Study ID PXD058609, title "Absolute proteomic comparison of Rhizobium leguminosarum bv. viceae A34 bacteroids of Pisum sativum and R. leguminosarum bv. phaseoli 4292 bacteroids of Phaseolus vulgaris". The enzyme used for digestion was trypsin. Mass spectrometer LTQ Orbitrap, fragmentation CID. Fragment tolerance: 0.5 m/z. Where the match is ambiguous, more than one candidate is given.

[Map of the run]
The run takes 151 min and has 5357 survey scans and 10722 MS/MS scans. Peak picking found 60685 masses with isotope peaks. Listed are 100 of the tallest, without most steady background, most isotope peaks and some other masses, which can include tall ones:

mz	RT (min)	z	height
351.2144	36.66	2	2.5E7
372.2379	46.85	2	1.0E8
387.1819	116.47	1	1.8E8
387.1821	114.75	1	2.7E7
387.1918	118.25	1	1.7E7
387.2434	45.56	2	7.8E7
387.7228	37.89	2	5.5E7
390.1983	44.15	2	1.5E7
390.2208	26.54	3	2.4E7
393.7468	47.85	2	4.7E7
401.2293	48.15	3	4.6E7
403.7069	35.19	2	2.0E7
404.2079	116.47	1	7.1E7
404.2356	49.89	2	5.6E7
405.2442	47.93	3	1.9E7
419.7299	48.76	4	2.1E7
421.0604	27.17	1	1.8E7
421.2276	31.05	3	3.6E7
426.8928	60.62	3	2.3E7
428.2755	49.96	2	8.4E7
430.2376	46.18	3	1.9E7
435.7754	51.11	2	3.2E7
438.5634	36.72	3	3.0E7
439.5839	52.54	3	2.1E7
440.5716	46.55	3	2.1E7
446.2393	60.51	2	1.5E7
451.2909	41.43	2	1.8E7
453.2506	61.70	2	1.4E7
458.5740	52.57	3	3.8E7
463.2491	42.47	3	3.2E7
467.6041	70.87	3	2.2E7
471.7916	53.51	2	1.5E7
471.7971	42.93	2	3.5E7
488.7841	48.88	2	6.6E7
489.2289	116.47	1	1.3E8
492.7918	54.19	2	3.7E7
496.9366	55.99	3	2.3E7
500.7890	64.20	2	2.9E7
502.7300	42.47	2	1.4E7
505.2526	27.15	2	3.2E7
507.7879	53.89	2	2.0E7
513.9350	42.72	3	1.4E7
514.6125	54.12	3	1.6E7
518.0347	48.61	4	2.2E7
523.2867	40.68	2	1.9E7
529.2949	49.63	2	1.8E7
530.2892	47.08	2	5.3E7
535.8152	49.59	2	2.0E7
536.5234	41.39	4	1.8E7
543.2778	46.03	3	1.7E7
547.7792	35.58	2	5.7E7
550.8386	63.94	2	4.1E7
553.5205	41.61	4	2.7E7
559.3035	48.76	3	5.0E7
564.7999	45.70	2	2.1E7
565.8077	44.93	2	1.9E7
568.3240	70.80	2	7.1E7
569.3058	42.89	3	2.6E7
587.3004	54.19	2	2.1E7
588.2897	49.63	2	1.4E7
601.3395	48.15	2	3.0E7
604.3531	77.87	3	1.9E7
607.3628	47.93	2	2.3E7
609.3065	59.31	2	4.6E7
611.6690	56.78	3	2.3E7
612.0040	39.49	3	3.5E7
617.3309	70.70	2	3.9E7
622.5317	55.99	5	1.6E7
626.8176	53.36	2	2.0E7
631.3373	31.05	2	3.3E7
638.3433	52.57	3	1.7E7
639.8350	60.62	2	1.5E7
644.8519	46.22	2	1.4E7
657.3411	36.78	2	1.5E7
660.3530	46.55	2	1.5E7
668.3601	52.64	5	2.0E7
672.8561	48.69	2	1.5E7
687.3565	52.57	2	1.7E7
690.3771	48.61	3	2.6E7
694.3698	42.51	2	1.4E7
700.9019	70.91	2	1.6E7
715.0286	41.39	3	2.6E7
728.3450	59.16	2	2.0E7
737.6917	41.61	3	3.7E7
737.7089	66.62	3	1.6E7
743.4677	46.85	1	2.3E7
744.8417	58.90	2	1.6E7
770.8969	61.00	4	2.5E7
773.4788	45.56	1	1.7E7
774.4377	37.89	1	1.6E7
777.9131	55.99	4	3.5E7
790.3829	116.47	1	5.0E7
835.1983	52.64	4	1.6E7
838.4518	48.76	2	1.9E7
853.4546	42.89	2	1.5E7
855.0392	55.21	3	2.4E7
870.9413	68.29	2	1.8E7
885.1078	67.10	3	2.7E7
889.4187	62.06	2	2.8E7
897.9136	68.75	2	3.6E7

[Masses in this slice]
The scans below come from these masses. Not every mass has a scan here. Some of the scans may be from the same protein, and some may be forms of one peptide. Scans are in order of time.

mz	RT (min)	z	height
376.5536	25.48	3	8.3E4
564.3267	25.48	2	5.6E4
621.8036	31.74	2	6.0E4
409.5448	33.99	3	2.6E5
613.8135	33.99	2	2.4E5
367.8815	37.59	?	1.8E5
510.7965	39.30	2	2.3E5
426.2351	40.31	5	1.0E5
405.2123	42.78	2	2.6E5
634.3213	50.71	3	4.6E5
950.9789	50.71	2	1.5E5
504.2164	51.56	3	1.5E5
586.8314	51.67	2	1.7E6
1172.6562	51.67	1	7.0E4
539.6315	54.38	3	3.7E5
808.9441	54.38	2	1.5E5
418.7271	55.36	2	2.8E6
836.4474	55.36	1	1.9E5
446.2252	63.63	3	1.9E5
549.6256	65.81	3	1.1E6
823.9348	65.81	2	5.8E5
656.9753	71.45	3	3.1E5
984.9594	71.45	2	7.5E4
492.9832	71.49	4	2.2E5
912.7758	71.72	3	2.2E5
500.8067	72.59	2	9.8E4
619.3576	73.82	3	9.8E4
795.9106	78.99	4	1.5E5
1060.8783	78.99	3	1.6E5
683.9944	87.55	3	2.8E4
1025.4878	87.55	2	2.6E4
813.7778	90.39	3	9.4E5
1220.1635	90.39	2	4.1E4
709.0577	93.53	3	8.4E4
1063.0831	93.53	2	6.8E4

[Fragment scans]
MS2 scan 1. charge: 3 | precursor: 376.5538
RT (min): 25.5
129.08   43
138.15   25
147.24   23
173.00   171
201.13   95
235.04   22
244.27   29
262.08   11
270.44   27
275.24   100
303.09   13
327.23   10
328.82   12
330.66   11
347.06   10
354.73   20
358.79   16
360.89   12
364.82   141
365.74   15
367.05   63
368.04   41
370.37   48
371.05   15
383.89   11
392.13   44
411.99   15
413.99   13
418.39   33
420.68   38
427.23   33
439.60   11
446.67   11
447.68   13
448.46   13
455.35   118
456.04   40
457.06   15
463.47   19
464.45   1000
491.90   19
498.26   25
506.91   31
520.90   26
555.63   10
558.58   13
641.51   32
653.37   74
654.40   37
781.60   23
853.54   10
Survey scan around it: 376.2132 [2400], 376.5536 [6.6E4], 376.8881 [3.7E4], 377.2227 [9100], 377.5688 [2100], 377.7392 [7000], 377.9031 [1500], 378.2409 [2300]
Ions assigned:
y1 +K: 147.24
y2 +K: 275.24
y2^2: 138.15
y4^2 +PD: 244.27
y8^2: 420.68
y9^2 +S: 464.45
y10^2 +L: 520.90
b2 +SL: 201.13
b7: 641.51
b9^2 +PD: 427.23
y9-18^2: 455.35
b9-18^2: 418.39
a2 or b4^2: 173.00
Peptide call: SLSGPKAPDKK (99%)

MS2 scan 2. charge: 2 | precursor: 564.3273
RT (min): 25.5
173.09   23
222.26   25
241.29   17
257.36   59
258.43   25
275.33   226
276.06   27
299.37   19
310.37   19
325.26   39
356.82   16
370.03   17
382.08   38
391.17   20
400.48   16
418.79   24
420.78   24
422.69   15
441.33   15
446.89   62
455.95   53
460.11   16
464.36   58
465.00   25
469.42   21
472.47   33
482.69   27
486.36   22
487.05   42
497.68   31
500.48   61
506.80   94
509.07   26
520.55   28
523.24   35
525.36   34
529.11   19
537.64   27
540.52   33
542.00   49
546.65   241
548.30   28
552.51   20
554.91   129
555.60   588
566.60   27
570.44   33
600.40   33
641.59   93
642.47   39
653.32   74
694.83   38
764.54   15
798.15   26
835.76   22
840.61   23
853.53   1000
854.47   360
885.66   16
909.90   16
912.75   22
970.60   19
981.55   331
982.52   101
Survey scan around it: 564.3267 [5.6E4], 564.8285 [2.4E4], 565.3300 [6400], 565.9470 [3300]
Same neutral mass as scan 1, at another charge and at about the same time. Recurring here: scan 1's b7, y2 and y9^2.
Ions assigned:
y2 +KK: 275.33
y8: 840.61
y9^2 +S: 464.36
b6: 570.44
b7 +A: 641.59
b9 +PD: 853.53
b10 +K: 981.55
y2-18: 257.36
y4-18: 469.42
y5-18: 540.52
b6-18: 552.51
a2: 173.09
prec-18^2: 555.60
b7 13C: 642.47
b9 13C: 854.47
b10 13C: 982.52
Peptide call: SLSGPKAPDKK (99%)

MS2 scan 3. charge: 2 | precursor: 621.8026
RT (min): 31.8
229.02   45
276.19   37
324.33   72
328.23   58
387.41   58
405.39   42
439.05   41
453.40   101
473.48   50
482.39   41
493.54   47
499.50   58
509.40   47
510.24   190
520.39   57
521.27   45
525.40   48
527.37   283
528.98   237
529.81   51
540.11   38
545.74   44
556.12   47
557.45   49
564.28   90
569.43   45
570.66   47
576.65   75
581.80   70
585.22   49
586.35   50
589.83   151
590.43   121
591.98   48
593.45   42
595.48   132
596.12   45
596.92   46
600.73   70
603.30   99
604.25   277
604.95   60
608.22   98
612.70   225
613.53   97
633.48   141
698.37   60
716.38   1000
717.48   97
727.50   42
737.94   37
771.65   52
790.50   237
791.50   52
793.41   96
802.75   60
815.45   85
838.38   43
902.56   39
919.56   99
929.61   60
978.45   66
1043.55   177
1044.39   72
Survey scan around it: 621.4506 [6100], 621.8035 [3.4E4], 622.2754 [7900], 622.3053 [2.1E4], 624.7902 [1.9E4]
Ions assigned:
y2 +EK: 276.19
y3 +E: 405.39
y4 +D: 520.39
y6 +PV: 716.38
y7 +V: 815.45
y8 +N: 929.61
y9 +N: 1043.55
b5: 527.37
b8 +PVD: 838.38
y6-18: 698.37
b5-18: 509.40
b5-17: 510.24
prec-18^2: 612.70
y6 13C: 717.48
y9 13C: 1044.39
Peptide call: AQNNVPVDEEK (99%)

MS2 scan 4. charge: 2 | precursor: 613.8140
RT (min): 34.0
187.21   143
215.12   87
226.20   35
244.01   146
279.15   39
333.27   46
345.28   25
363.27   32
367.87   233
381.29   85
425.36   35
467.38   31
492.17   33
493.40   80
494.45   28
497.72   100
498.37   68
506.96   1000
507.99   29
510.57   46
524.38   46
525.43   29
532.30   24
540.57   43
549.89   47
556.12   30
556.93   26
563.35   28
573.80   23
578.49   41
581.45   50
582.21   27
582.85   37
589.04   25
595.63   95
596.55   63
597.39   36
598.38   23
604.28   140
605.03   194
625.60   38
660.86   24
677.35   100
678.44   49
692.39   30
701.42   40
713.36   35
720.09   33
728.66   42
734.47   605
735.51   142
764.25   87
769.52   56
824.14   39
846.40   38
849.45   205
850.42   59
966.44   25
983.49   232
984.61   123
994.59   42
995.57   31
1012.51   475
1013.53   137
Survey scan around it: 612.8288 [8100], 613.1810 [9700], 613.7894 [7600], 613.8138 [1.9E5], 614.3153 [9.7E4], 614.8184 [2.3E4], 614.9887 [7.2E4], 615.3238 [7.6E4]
Ions assigned:
y2 +PK: 244.01
y3 +H: 381.29
y6 +PAQ: 677.35
y7 +G: 734.47
y7^2: 367.87
y8 +D: 849.45
y9 +Y: 1012.51
y9^2: 506.96
b2 +TI: 215.12
b4 +YD: 493.40
b8: 846.40
b9 +H: 983.49
y2-18: 226.20
y3-18: 363.27
y9-18: 994.59
b5-18: 532.30
b9-17: 966.44
a2: 187.21
prec-18^2: 605.03
b4 13C: 494.45
y6 13C: 678.44
y7 13C: 735.51
y8 13C: 850.42
b9 13C: 984.61
y9 13C: 1013.53
Peptide call: TIYDGPAQHPK (99%)

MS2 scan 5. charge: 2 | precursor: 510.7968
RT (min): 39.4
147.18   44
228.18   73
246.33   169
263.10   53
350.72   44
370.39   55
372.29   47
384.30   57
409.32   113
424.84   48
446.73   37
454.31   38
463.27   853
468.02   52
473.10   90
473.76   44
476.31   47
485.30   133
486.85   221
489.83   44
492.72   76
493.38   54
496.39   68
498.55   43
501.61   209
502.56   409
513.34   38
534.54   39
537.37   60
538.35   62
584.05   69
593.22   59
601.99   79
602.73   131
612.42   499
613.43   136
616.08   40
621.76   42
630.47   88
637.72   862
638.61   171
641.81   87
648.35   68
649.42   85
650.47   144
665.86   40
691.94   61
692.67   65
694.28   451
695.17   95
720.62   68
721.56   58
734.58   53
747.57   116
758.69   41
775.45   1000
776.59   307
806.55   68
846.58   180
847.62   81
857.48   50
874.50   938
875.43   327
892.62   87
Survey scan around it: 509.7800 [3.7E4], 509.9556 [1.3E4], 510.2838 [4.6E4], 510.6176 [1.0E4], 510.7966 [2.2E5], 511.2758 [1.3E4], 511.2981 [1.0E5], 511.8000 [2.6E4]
Ions assigned:
y1 +K: 147.18
y2 +V: 246.33
y3 +Y: 409.32
b3 +RLN: 384.30
b4 +E: 513.34
b5 +V: 612.42
b6 +Y: 775.45
b7 +V: 874.50
y2-18: 228.18
b4-17: 496.39
b7-17: 857.48
y7-18 or a7: 846.58
prec-18^2: 501.61
b5 13C: 613.43
b6 13C: 776.59
b7 13C: 875.43
Peptide call: RLNEVYVK (98%)

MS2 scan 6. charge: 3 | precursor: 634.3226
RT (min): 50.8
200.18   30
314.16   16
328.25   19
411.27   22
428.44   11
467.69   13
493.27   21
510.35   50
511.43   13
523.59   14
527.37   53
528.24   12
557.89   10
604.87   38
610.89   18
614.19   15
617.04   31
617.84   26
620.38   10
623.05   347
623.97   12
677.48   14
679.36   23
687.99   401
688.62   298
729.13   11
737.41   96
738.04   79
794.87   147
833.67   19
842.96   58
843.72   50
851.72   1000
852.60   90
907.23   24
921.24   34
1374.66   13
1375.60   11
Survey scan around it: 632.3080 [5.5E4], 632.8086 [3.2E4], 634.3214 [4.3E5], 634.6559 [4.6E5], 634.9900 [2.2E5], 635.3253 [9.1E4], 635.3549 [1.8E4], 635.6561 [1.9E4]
Ions assigned:
y12: 1374.66
y12^2: 687.99
y13^2 +V: 737.41
y14^2 +N: 794.87
y15^2 +N: 851.72
b2 +AQ: 200.18
b3 +N: 314.16
b5 +NV: 527.37
b5-17: 510.35
b5-17 13C: 511.43
b5 13C: 528.24
y12 13C: 1375.60
Peptide call: AQNNVPVDEEKAQSLMK (90%)

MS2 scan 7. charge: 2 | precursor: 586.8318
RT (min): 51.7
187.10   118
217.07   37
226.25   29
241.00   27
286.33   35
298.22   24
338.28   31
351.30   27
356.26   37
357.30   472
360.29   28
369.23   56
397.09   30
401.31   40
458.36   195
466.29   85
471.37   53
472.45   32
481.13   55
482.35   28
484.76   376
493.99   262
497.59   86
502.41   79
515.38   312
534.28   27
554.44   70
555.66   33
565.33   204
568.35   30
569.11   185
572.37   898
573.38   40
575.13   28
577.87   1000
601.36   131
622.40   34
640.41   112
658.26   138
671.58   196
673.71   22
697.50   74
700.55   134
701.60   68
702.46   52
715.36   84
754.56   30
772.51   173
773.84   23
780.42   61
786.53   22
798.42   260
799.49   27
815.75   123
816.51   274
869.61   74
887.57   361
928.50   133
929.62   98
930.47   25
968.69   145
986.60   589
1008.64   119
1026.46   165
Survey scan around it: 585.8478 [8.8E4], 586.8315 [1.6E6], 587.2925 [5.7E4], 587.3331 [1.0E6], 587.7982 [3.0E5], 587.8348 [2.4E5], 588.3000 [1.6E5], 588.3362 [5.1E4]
Ions assigned:
y3 +PLK: 357.30
y4 +T: 458.36
y5 +G: 515.38
y6 +G: 572.37
y7 +V: 671.58
y8 +T: 772.51
y9 +D: 887.57
y10 +V: 986.60
y10^2: 493.99
b2 +SV: 187.10
b3 +V: 286.33
b4 +D: 401.31
b5 +T: 502.41
b6 +V: 601.36
b7 +G: 658.26
b8 +G: 715.36
b9 +T: 816.51
b11 +PL: 1026.46
y6-18: 554.44
y8-18: 754.56
y9-18: 869.61
b7-18: 640.41
b8-18: 697.50
b9-18: 798.42
b11-18: 1008.64
prec-18^2: 577.87
b9-18 13C: 799.49
Peptide call: SVVDTVGGTPLK (99%)

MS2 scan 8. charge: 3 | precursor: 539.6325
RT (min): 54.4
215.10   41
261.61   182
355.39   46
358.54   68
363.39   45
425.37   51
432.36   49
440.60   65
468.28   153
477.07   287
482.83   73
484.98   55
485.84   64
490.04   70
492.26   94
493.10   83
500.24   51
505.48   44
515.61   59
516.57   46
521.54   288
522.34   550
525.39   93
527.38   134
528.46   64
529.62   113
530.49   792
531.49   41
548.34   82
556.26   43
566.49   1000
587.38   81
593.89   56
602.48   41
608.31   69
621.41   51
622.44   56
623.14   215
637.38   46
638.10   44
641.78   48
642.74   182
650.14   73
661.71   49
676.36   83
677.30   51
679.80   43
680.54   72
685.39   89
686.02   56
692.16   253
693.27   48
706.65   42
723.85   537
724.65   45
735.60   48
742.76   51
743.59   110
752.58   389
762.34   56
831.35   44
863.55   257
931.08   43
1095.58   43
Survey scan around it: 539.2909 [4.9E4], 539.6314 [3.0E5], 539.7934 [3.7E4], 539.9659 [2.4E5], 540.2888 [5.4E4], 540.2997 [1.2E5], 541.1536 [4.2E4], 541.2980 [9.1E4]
Ions assigned:
y3 +YSR: 425.37
y4 +P: 522.34
y4^2: 261.61
y5 +V: 621.41
y10^2: 566.49
y11^2 +L: 623.14
y12^2 +D: 680.54
y13^2 +S: 723.85
y14^2 +G: 752.58
b11: 1095.58
b11^2: 548.34
y14-18^2: 743.59
y8^2 or b5-18: 468.28
Peptide call: LGSDLPVRTGVPYSR (99%)

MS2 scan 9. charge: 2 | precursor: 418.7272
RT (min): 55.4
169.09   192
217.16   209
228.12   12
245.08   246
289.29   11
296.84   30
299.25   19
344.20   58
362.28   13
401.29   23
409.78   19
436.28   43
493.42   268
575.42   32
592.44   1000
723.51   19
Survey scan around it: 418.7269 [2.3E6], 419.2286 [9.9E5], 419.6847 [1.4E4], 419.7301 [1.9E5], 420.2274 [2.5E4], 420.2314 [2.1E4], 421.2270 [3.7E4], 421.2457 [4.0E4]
Ions assigned:
y2 +NR: 289.29
y3 +F: 436.28
y4 +G: 493.42
y5 +V: 592.44
y5^2: 296.84
b2 +LM: 245.08
b3 +V: 344.20
b4 +G: 401.29
y5-17: 575.42
a2: 217.16
Peptide call: LMVGFNR (99%)

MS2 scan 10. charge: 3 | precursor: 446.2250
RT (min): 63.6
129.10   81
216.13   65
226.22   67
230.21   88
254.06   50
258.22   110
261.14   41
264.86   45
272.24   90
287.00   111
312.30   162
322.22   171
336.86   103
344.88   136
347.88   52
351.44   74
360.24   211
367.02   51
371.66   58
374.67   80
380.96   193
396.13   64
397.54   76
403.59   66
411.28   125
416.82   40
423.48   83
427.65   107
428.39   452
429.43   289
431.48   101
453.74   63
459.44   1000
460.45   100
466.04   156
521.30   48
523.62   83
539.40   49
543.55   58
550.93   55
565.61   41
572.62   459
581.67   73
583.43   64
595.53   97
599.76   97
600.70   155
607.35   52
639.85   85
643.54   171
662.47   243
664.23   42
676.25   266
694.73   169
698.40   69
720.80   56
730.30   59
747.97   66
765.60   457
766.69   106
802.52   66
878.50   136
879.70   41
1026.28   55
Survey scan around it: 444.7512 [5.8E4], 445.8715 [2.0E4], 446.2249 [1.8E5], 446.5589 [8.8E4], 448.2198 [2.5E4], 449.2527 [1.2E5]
Ions assigned:
y2 +HR: 312.30
y3 +F: 459.44
y4 +I: 572.62
y4^2: 287.00
y5 +A: 643.54
y5^2: 322.22
b5: 607.35
b6^2 +S: 347.88
b7 +A: 765.60
b8 +I: 878.50
b7 13C: 766.69
b8 13C: 879.70
Peptide call: RMDGFSAIFHR (99%)

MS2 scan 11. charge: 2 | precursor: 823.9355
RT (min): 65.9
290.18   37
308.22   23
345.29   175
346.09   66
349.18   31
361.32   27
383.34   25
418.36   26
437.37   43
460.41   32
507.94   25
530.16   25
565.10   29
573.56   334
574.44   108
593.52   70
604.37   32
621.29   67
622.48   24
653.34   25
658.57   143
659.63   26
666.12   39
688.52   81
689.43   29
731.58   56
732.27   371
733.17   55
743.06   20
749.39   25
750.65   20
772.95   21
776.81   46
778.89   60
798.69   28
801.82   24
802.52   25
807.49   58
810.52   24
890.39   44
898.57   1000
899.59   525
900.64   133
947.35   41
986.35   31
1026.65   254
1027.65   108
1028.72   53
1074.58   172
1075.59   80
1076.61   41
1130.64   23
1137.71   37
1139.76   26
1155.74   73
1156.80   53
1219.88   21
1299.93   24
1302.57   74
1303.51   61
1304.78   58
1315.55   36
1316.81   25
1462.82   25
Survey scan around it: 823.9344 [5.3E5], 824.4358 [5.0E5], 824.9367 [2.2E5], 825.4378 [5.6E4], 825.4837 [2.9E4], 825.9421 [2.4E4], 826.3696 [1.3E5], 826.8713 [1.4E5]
Ions assigned:
y3 +VAR: 345.29
y4 +D: 460.41
y5 +L: 573.56
y6 +D: 688.52
y8 +PI: 898.57
y9 +K: 1026.65
y10 +E: 1155.74
y11^2 +C[Carbamidomethyl]: 658.57
y12 +F: 1462.82
y12^2: 732.27
b5: 621.29
b6 +K: 749.39
b9 +PID: 1074.58
b11 +LD: 1302.57
y10-18: 1137.71
y5 13C: 574.44
b5 13C: 622.48
y6 13C: 689.43
y8 13C: 899.59
y9 13C: 1027.65
b9 13C: 1075.59
y10 13C: 1156.80
b11 13C: 1303.51
Peptide call: AIFC[Carbamidomethyl]EKPIDLDVAR (99%)

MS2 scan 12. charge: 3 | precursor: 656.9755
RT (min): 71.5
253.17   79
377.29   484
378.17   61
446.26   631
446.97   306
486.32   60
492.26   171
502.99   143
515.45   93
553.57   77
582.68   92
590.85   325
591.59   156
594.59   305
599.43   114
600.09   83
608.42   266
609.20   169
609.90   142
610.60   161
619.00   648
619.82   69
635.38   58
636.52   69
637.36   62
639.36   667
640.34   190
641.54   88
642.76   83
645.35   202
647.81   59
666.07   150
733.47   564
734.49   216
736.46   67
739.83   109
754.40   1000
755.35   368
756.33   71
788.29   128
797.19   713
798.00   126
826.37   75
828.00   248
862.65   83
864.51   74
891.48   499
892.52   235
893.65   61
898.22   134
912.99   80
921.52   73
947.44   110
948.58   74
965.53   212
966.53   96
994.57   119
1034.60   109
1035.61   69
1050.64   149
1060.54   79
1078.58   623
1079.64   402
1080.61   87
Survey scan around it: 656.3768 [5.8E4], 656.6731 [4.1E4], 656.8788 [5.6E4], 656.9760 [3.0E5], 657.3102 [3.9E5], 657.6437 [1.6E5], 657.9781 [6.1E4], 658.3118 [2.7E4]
Ions assigned:
y3 +MAR: 377.29
y4 +D: 492.26
y5 +F: 639.36
y6 +D: 754.40
y7 +H: 891.48
y7^2: 446.26
y8^2 +I: 502.99
y9^2 +T: 553.57
y10^2 +M: 619.00
y13^2 +FRD: 828.00
y15^2 +GI: 912.99
b7: 733.47
b8 +M: 864.51
b9 +T: 965.53
b10 +I: 1078.58
b11^2 +H: 608.42
b12^2 +D: 666.07
b13^2 +F: 739.83
b14^2 +D: 797.19
b15^2 +M: 862.65
b16^2 +A: 898.22
y6-18: 736.46
y10-18^2: 609.90
b10-18: 1060.54
b11-18^2 or b16^3: 599.43
y3 13C: 378.17
y5 13C: 640.34
b7 13C: 734.49
y6 13C: 755.35
y7 13C: 892.52
b9 13C: 966.53
b10 13C: 1079.64
Peptide call: SGGIFRDMTIHDFDMAR (99%)

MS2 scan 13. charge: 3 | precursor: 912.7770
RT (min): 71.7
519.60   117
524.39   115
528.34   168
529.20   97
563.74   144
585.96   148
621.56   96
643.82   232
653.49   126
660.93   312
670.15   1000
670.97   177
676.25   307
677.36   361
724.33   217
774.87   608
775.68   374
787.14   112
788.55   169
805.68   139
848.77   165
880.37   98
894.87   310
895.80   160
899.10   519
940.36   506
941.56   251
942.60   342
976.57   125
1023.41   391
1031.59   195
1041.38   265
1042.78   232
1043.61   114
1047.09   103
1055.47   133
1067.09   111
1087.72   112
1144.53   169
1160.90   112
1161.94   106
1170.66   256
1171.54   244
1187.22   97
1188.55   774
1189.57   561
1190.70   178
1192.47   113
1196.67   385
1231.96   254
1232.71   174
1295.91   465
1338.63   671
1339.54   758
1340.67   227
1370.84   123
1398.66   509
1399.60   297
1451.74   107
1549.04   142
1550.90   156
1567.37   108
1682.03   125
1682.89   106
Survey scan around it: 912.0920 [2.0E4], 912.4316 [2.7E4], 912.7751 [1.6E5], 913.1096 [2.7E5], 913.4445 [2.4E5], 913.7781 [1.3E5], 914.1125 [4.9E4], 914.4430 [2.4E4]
Ions assigned:
y6: 677.36
y8 +HQ: 942.60
y9 +L: 1055.47
y9^2: 528.34
y10 +D: 1170.66
y11^2 +A: 621.56
y12 +P: 1338.63
y12^2: 670.15
y13 +L: 1451.74
y14^2 +P: 774.87
y15^2 +F: 848.77
y16^2 +T: 899.10
y19^2 +ATD: 1042.78
b5: 524.39
b7 +EA: 724.33
b9 +TD: 940.36
b10 +T: 1041.38
b11 +F: 1188.55
b13 +PL: 1398.66
b23^2: 1231.96
b24^2 +Q: 1295.91
b22-18^2: 1187.22
y10^2 or b11-18^2: 585.96
b11 13C: 1189.57
b13 13C: 1399.60
Peptide call: [Gln->pyro-Glu]-QAGRQEATDTFPLPADLHQAMEAQK (99%)

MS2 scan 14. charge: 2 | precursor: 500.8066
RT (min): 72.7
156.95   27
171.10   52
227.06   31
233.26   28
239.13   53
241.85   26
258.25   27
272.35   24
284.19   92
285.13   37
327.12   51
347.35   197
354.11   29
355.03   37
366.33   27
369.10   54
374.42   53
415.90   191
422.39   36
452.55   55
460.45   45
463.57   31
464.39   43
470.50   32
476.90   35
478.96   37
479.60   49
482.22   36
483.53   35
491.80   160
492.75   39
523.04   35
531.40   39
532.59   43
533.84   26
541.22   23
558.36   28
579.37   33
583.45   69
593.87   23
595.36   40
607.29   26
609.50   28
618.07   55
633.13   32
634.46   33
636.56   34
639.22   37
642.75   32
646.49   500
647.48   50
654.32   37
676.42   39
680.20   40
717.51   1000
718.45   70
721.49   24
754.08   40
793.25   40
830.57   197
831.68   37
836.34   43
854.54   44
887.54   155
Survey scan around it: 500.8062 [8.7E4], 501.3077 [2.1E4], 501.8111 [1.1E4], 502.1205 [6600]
Ions assigned:
y3 +SLK: 347.35
y4 +L: 460.45
y5 +A: 531.40
y6 +D: 646.49
y7 +A: 717.51
y8 +I: 830.57
y8^2: 415.90
y9 +G: 887.54
b2 +LG: 171.10
b3 +I: 284.19
b9: 854.54
prec-18^2: 491.80
y6 13C: 647.48
y7 13C: 718.45
y8 13C: 831.68
Peptide call: LGIADALSLK (99%)

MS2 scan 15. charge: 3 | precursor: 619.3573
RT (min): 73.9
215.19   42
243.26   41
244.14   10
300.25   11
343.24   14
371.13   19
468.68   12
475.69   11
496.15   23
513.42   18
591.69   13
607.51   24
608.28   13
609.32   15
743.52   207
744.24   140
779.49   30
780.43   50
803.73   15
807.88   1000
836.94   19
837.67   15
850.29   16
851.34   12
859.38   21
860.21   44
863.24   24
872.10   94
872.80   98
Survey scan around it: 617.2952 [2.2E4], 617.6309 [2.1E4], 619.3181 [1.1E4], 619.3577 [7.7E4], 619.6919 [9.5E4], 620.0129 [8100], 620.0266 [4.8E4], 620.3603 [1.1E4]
Ions assigned:
y14^2: 743.52
y14^3: 496.15
y16^2 +GA: 807.88
y17^2 +E: 872.10
b2 +IE: 243.26
y17-18^2: 863.24
a2: 215.19
Peptide call: IEGAPEGTKGISLFIVPK (90%)

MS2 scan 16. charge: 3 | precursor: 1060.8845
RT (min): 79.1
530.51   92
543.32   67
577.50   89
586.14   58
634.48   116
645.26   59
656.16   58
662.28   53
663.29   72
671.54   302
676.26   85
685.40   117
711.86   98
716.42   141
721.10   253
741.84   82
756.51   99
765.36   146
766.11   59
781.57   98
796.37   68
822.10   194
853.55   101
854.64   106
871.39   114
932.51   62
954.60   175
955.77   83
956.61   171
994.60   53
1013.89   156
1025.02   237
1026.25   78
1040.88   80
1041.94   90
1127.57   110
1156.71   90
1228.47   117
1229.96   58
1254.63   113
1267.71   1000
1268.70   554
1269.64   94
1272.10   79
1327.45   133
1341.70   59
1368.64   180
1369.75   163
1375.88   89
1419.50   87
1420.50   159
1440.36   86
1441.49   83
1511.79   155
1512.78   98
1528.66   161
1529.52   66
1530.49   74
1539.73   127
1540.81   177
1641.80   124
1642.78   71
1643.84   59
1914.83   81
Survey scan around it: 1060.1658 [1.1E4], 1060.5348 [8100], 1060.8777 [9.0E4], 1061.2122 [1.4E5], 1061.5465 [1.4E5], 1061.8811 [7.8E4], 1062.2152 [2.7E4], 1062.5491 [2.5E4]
Ions assigned:
y5: 645.26
y6 +A: 716.42
y7 +H: 853.55
y8 +T: 954.60
y11 +PTD: 1267.71
y11^2: 634.48
y12 +T: 1368.64
y13 +C[Carbamidomethyl]: 1528.66
y14 +I: 1641.80
y15^2 +V: 871.39
y18^2 +DAV: 1013.89
y18^3: 676.26
y20^2 +DI: 1127.57
y24^2: 1327.45
y26^2 +AI: 1419.50
b13: 1341.70
b13^2: 671.54
b14^2 +V: 721.10
b14-18^2: 711.86
y8 13C: 955.77
y12 13C: 1369.75
y13 13C: 1529.52
y14 13C: 1642.78
Peptide call: TIEAIEAAKDIDAVVIC[Carbamidomethyl]TPTDTHADLIER (90%)

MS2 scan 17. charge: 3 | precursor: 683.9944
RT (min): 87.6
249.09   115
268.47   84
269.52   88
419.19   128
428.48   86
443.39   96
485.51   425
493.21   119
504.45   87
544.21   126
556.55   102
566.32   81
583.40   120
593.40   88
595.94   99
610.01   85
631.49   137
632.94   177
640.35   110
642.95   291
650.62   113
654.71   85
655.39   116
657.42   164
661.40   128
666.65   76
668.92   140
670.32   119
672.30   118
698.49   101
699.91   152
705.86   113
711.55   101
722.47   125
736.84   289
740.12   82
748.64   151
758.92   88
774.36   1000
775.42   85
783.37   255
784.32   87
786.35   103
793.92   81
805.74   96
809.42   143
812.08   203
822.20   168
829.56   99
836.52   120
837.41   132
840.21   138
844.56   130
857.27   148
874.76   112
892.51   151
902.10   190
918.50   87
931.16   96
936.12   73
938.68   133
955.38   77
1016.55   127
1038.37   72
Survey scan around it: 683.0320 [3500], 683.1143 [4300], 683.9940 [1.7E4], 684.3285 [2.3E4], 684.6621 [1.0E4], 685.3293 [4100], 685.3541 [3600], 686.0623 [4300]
Ions assigned:
y3 +FYR: 485.51
y4 +A: 556.55
y5 +T: 657.42
y6 +E: 786.35
y12^2: 642.95
b2 +TF: 249.09
b5 +MGE: 566.32
b8 +EAA: 837.41
b10^2 +GI: 504.45
b12^2 +SA: 583.40
b13^2 +V: 632.94
b16^2 +ETA: 783.37
b17^2 +F: 857.27
y5-17: 640.35
b16-18^2: 774.36
Peptide call: TFMGEEAAGISAVETAFYR (99%)

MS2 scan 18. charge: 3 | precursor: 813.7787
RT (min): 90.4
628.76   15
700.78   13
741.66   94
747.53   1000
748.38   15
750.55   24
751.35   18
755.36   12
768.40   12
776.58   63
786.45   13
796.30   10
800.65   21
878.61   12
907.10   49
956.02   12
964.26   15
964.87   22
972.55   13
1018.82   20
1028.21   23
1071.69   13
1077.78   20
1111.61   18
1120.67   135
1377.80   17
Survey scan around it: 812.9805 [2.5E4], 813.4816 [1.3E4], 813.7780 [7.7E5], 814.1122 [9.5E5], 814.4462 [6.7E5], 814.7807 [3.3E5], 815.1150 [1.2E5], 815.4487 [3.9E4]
Ions assigned:
y15^2: 750.55
y22^2: 1028.21
y15-18^2 or y24-17^3: 741.66
y24^3 or b17^2: 747.53
Peptide call: ISPSGADGLAALALADAAVQSVKEGK (60%); or something else (40%)

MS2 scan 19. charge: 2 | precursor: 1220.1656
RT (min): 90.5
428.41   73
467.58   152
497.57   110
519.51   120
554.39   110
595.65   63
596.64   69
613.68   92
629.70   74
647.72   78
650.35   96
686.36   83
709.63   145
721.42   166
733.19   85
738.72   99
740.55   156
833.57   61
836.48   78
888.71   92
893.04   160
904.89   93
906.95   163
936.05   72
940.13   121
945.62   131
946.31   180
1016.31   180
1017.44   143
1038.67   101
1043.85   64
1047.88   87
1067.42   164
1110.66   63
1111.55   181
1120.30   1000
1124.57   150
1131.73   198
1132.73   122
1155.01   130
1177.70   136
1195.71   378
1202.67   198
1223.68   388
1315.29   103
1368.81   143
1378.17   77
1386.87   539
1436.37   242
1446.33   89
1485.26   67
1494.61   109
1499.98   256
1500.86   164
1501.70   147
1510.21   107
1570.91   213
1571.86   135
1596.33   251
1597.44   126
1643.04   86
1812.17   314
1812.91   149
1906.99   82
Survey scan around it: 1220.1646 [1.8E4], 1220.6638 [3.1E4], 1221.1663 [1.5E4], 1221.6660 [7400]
Ions assigned:
y6: 647.72
y9 +AVQ: 945.62
y11 +DA: 1131.73
y12 +A: 1202.67
y14 +AL: 1386.87
y15 +L: 1499.98
y16 +A: 1570.91
y19 +GLA: 1812.17
y19^2: 906.95
y24^2: 1120.30
b13: 1124.57
b17: 1494.61
y14-18: 1368.81
y11 13C: 1132.73
y15 13C: 1500.86
y16 13C: 1571.86
Peptide call: ISPSGADGLAALALADAAVQSVKEGK (90%)

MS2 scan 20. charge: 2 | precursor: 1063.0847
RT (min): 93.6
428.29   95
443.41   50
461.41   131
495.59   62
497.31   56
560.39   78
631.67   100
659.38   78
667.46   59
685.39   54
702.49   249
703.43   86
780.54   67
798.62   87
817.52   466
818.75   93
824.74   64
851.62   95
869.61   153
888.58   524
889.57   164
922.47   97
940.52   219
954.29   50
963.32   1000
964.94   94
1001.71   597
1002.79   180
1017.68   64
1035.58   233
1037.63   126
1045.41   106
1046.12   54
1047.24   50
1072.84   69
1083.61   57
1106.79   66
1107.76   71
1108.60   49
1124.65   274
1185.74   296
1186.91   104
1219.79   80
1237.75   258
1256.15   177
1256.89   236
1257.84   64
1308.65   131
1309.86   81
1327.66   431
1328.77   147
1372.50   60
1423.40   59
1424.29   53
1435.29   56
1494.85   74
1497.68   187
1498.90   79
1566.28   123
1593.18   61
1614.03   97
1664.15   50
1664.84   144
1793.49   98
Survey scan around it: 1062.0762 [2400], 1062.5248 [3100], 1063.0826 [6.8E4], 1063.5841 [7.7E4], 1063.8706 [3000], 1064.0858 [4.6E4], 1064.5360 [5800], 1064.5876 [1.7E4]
Compared with scan 19, the neutral mass is about 314.16 Da lighter. Recurring here: that scan's b13 and b17. Shifted by that mass: scan 19's y9 to 631.67 (y6 here), y11 to 817.52 (y8 here), y12 to 888.58 (y9 here), y14 to 1072.84 (y11 here), y15 to 1185.74 (y12 here).
Ions assigned:
y4: 461.41
y5 +V: 560.39
y6 +A: 631.67
y7 +A: 702.49
y8 +D: 817.52
y9 +A: 888.58
y10 +L: 1001.71
y11 +A: 1072.84
y12 +L: 1185.74
y13 +A: 1256.89
y14 +A: 1327.66
y21^2: 963.32
b8: 685.39
b9 +L: 798.62
b10 +A: 869.61
b11 +A: 940.52
b13 +LA: 1124.65
b14 +L: 1237.75
b15 +A: 1308.65
b17 +DA: 1494.85
b19 +AV: 1664.84
y4-18: 443.41
y21-18^2: 954.29
b8-18: 667.46
b9-18: 780.54
b10-18: 851.62
b11-18: 922.47
b12-18: 1035.58
b13-18: 1106.79
b14-18: 1219.79
y7 13C: 703.43
y9 13C: 889.57
y10 13C: 1002.79
y12 13C: 1186.91
y13 13C: 1257.84
y14 13C: 1328.77
Peptide call: ISPSGADGLAALALADAAVQSVK (99%)

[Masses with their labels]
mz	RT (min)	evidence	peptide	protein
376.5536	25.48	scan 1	SLSGPKAPDKK	3-methylmercaptopropionyl-CoA dehydrogenase (A0A179BVP4)
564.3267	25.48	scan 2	SLSGPKAPDKK	3-methylmercaptopropionyl-CoA dehydrogenase (A0A179BVP4)
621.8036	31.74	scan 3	AQNNVPVDEEK	Rleg2_3214
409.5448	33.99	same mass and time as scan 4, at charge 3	TIYDGPAQHPK	2-keto-4-pentenoate hydratase (A0A444I4M6)
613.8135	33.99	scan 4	TIYDGPAQHPK	2-keto-4-pentenoate hydratase (A0A444I4M6)
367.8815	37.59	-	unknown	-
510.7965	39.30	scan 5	RLNEVYVK	clpP
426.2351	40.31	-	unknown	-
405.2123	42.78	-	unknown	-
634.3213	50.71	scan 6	AQNNVPVDEEKAQSLMK	Rleg2_3214
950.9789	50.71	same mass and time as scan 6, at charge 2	AQNNVPVDEEKAQSLMK	Rleg2_3214
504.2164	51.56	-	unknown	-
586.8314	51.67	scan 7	SVVDTVGGTPLK	2-keto-4-pentenoate hydratase (A0A444I4M6)
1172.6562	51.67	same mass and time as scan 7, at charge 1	SVVDTVGGTPLK	2-keto-4-pentenoate hydratase (A0A444I4M6)
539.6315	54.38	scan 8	LGSDLPVRTGVPYSR	2-keto-4-pentenoate hydratase (A0A444I4M6)
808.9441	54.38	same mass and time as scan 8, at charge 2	LGSDLPVRTGVPYSR	2-keto-4-pentenoate hydratase (A0A444I4M6)
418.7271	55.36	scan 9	LMVGFNR	Inositol 2-dehydrogenase (A0A154IDW3)
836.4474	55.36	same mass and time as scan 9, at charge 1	LMVGFNR	Inositol 2-dehydrogenase (A0A154IDW3)
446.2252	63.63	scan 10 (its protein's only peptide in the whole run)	RMDGFSAIFHR	Molybdenum cofactor biosynthesis protein B (A0A154IE27) (rests on one peptide)
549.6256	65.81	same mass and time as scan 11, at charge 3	AIFC[Carbamidomethyl]EKPIDLDVAR	Inositol 2-dehydrogenase (A0A154IDW3)
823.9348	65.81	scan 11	AIFC[Carbamidomethyl]EKPIDLDVAR	Inositol 2-dehydrogenase (A0A154IDW3)
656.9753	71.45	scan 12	SGGIFRDMTIHDFDMAR	Inositol 2-dehydrogenase (A0A154IDW3)
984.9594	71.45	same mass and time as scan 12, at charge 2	SGGIFRDMTIHDFDMAR	Inositol 2-dehydrogenase (A0A154IDW3)
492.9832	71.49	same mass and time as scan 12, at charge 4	SGGIFRDMTIHDFDMAR	Inositol 2-dehydrogenase (A0A154IDW3)
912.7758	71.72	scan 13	[Gln->pyro-Glu]-QAGRQEATDTFPLPADLHQAMEAQK	2-keto-4-pentenoate hydratase (A0A444I4M6)
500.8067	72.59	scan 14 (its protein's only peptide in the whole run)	LGIADALSLK	Phenazine biosynthesis protein PhzF (A0A154I7X4) (rests on one peptide)
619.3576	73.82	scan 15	IEGAPEGTKGISLFIVPK	3-methylmercaptopropionyl-CoA dehydrogenase (A0A179BVP4)
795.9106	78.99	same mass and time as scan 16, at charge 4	TIEAIEAAKDIDAVVIC[Carbamidomethyl]TPTDTHADLIER	Inositol 2-dehydrogenase (A0A154IDW3)
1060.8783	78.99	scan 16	TIEAIEAAKDIDAVVIC[Carbamidomethyl]TPTDTHADLIER	Inositol 2-dehydrogenase (A0A154IDW3)
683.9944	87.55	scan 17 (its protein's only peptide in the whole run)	TFMGEEAAGISAVETAFYR	3-oxoacyl-ACP synthase (A0A179BAI2) (rests on one peptide)
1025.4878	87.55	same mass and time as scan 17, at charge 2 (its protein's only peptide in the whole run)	TFMGEEAAGISAVETAFYR	3-oxoacyl-ACP synthase (A0A179BAI2) (rests on one peptide)
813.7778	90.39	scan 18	ISPSGADGLAALALADAAVQSVKEGK (uncertain)	Inositol 2-dehydrogenase (A0A154IDW3), if the peptide is right
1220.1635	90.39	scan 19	ISPSGADGLAALALADAAVQSVKEGK	Inositol 2-dehydrogenase (A0A154IDW3)
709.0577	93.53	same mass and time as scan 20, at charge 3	ISPSGADGLAALALADAAVQSVK	Inositol 2-dehydrogenase (A0A154IDW3)
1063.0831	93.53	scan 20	ISPSGADGLAALALADAAVQSVK	Inositol 2-dehydrogenase (A0A154IDW3)

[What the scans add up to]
- Scans 1, 2 and 15: 2 peptides of 3-methylmercaptopropionyl-CoA dehydrogenase (A4U53_18325, A0A179BVP4). These scans cover residues 217-234 and 326-336 of its 598 residues.
- Scans 3 and 6: 2 peptides of Probable transcriptional regulatory protein Rleg2_3214 (Rleg2_3214, B5ZP73). These scans cover residues 202-218 of its 248 residues.
- Scans 4, 7, 8 and 13: 4 peptides of 2-keto-4-pentenoate hydratase (GUK36_31955, A0A444I4M6). These scans cover residues 19-43, 99-113, 164-175 and 182-192 of its 252 residues.
- Scans 9, 11, 12, 16, 19 and 20: 6 peptides of Inositol 2-dehydrogenase (A4A59_26230, A0A154IDW3). These scans cover residues 53-81, 88-101, 116-122, 164-180 and 300-325 of its 330 residues. Scan 18 may belong here too.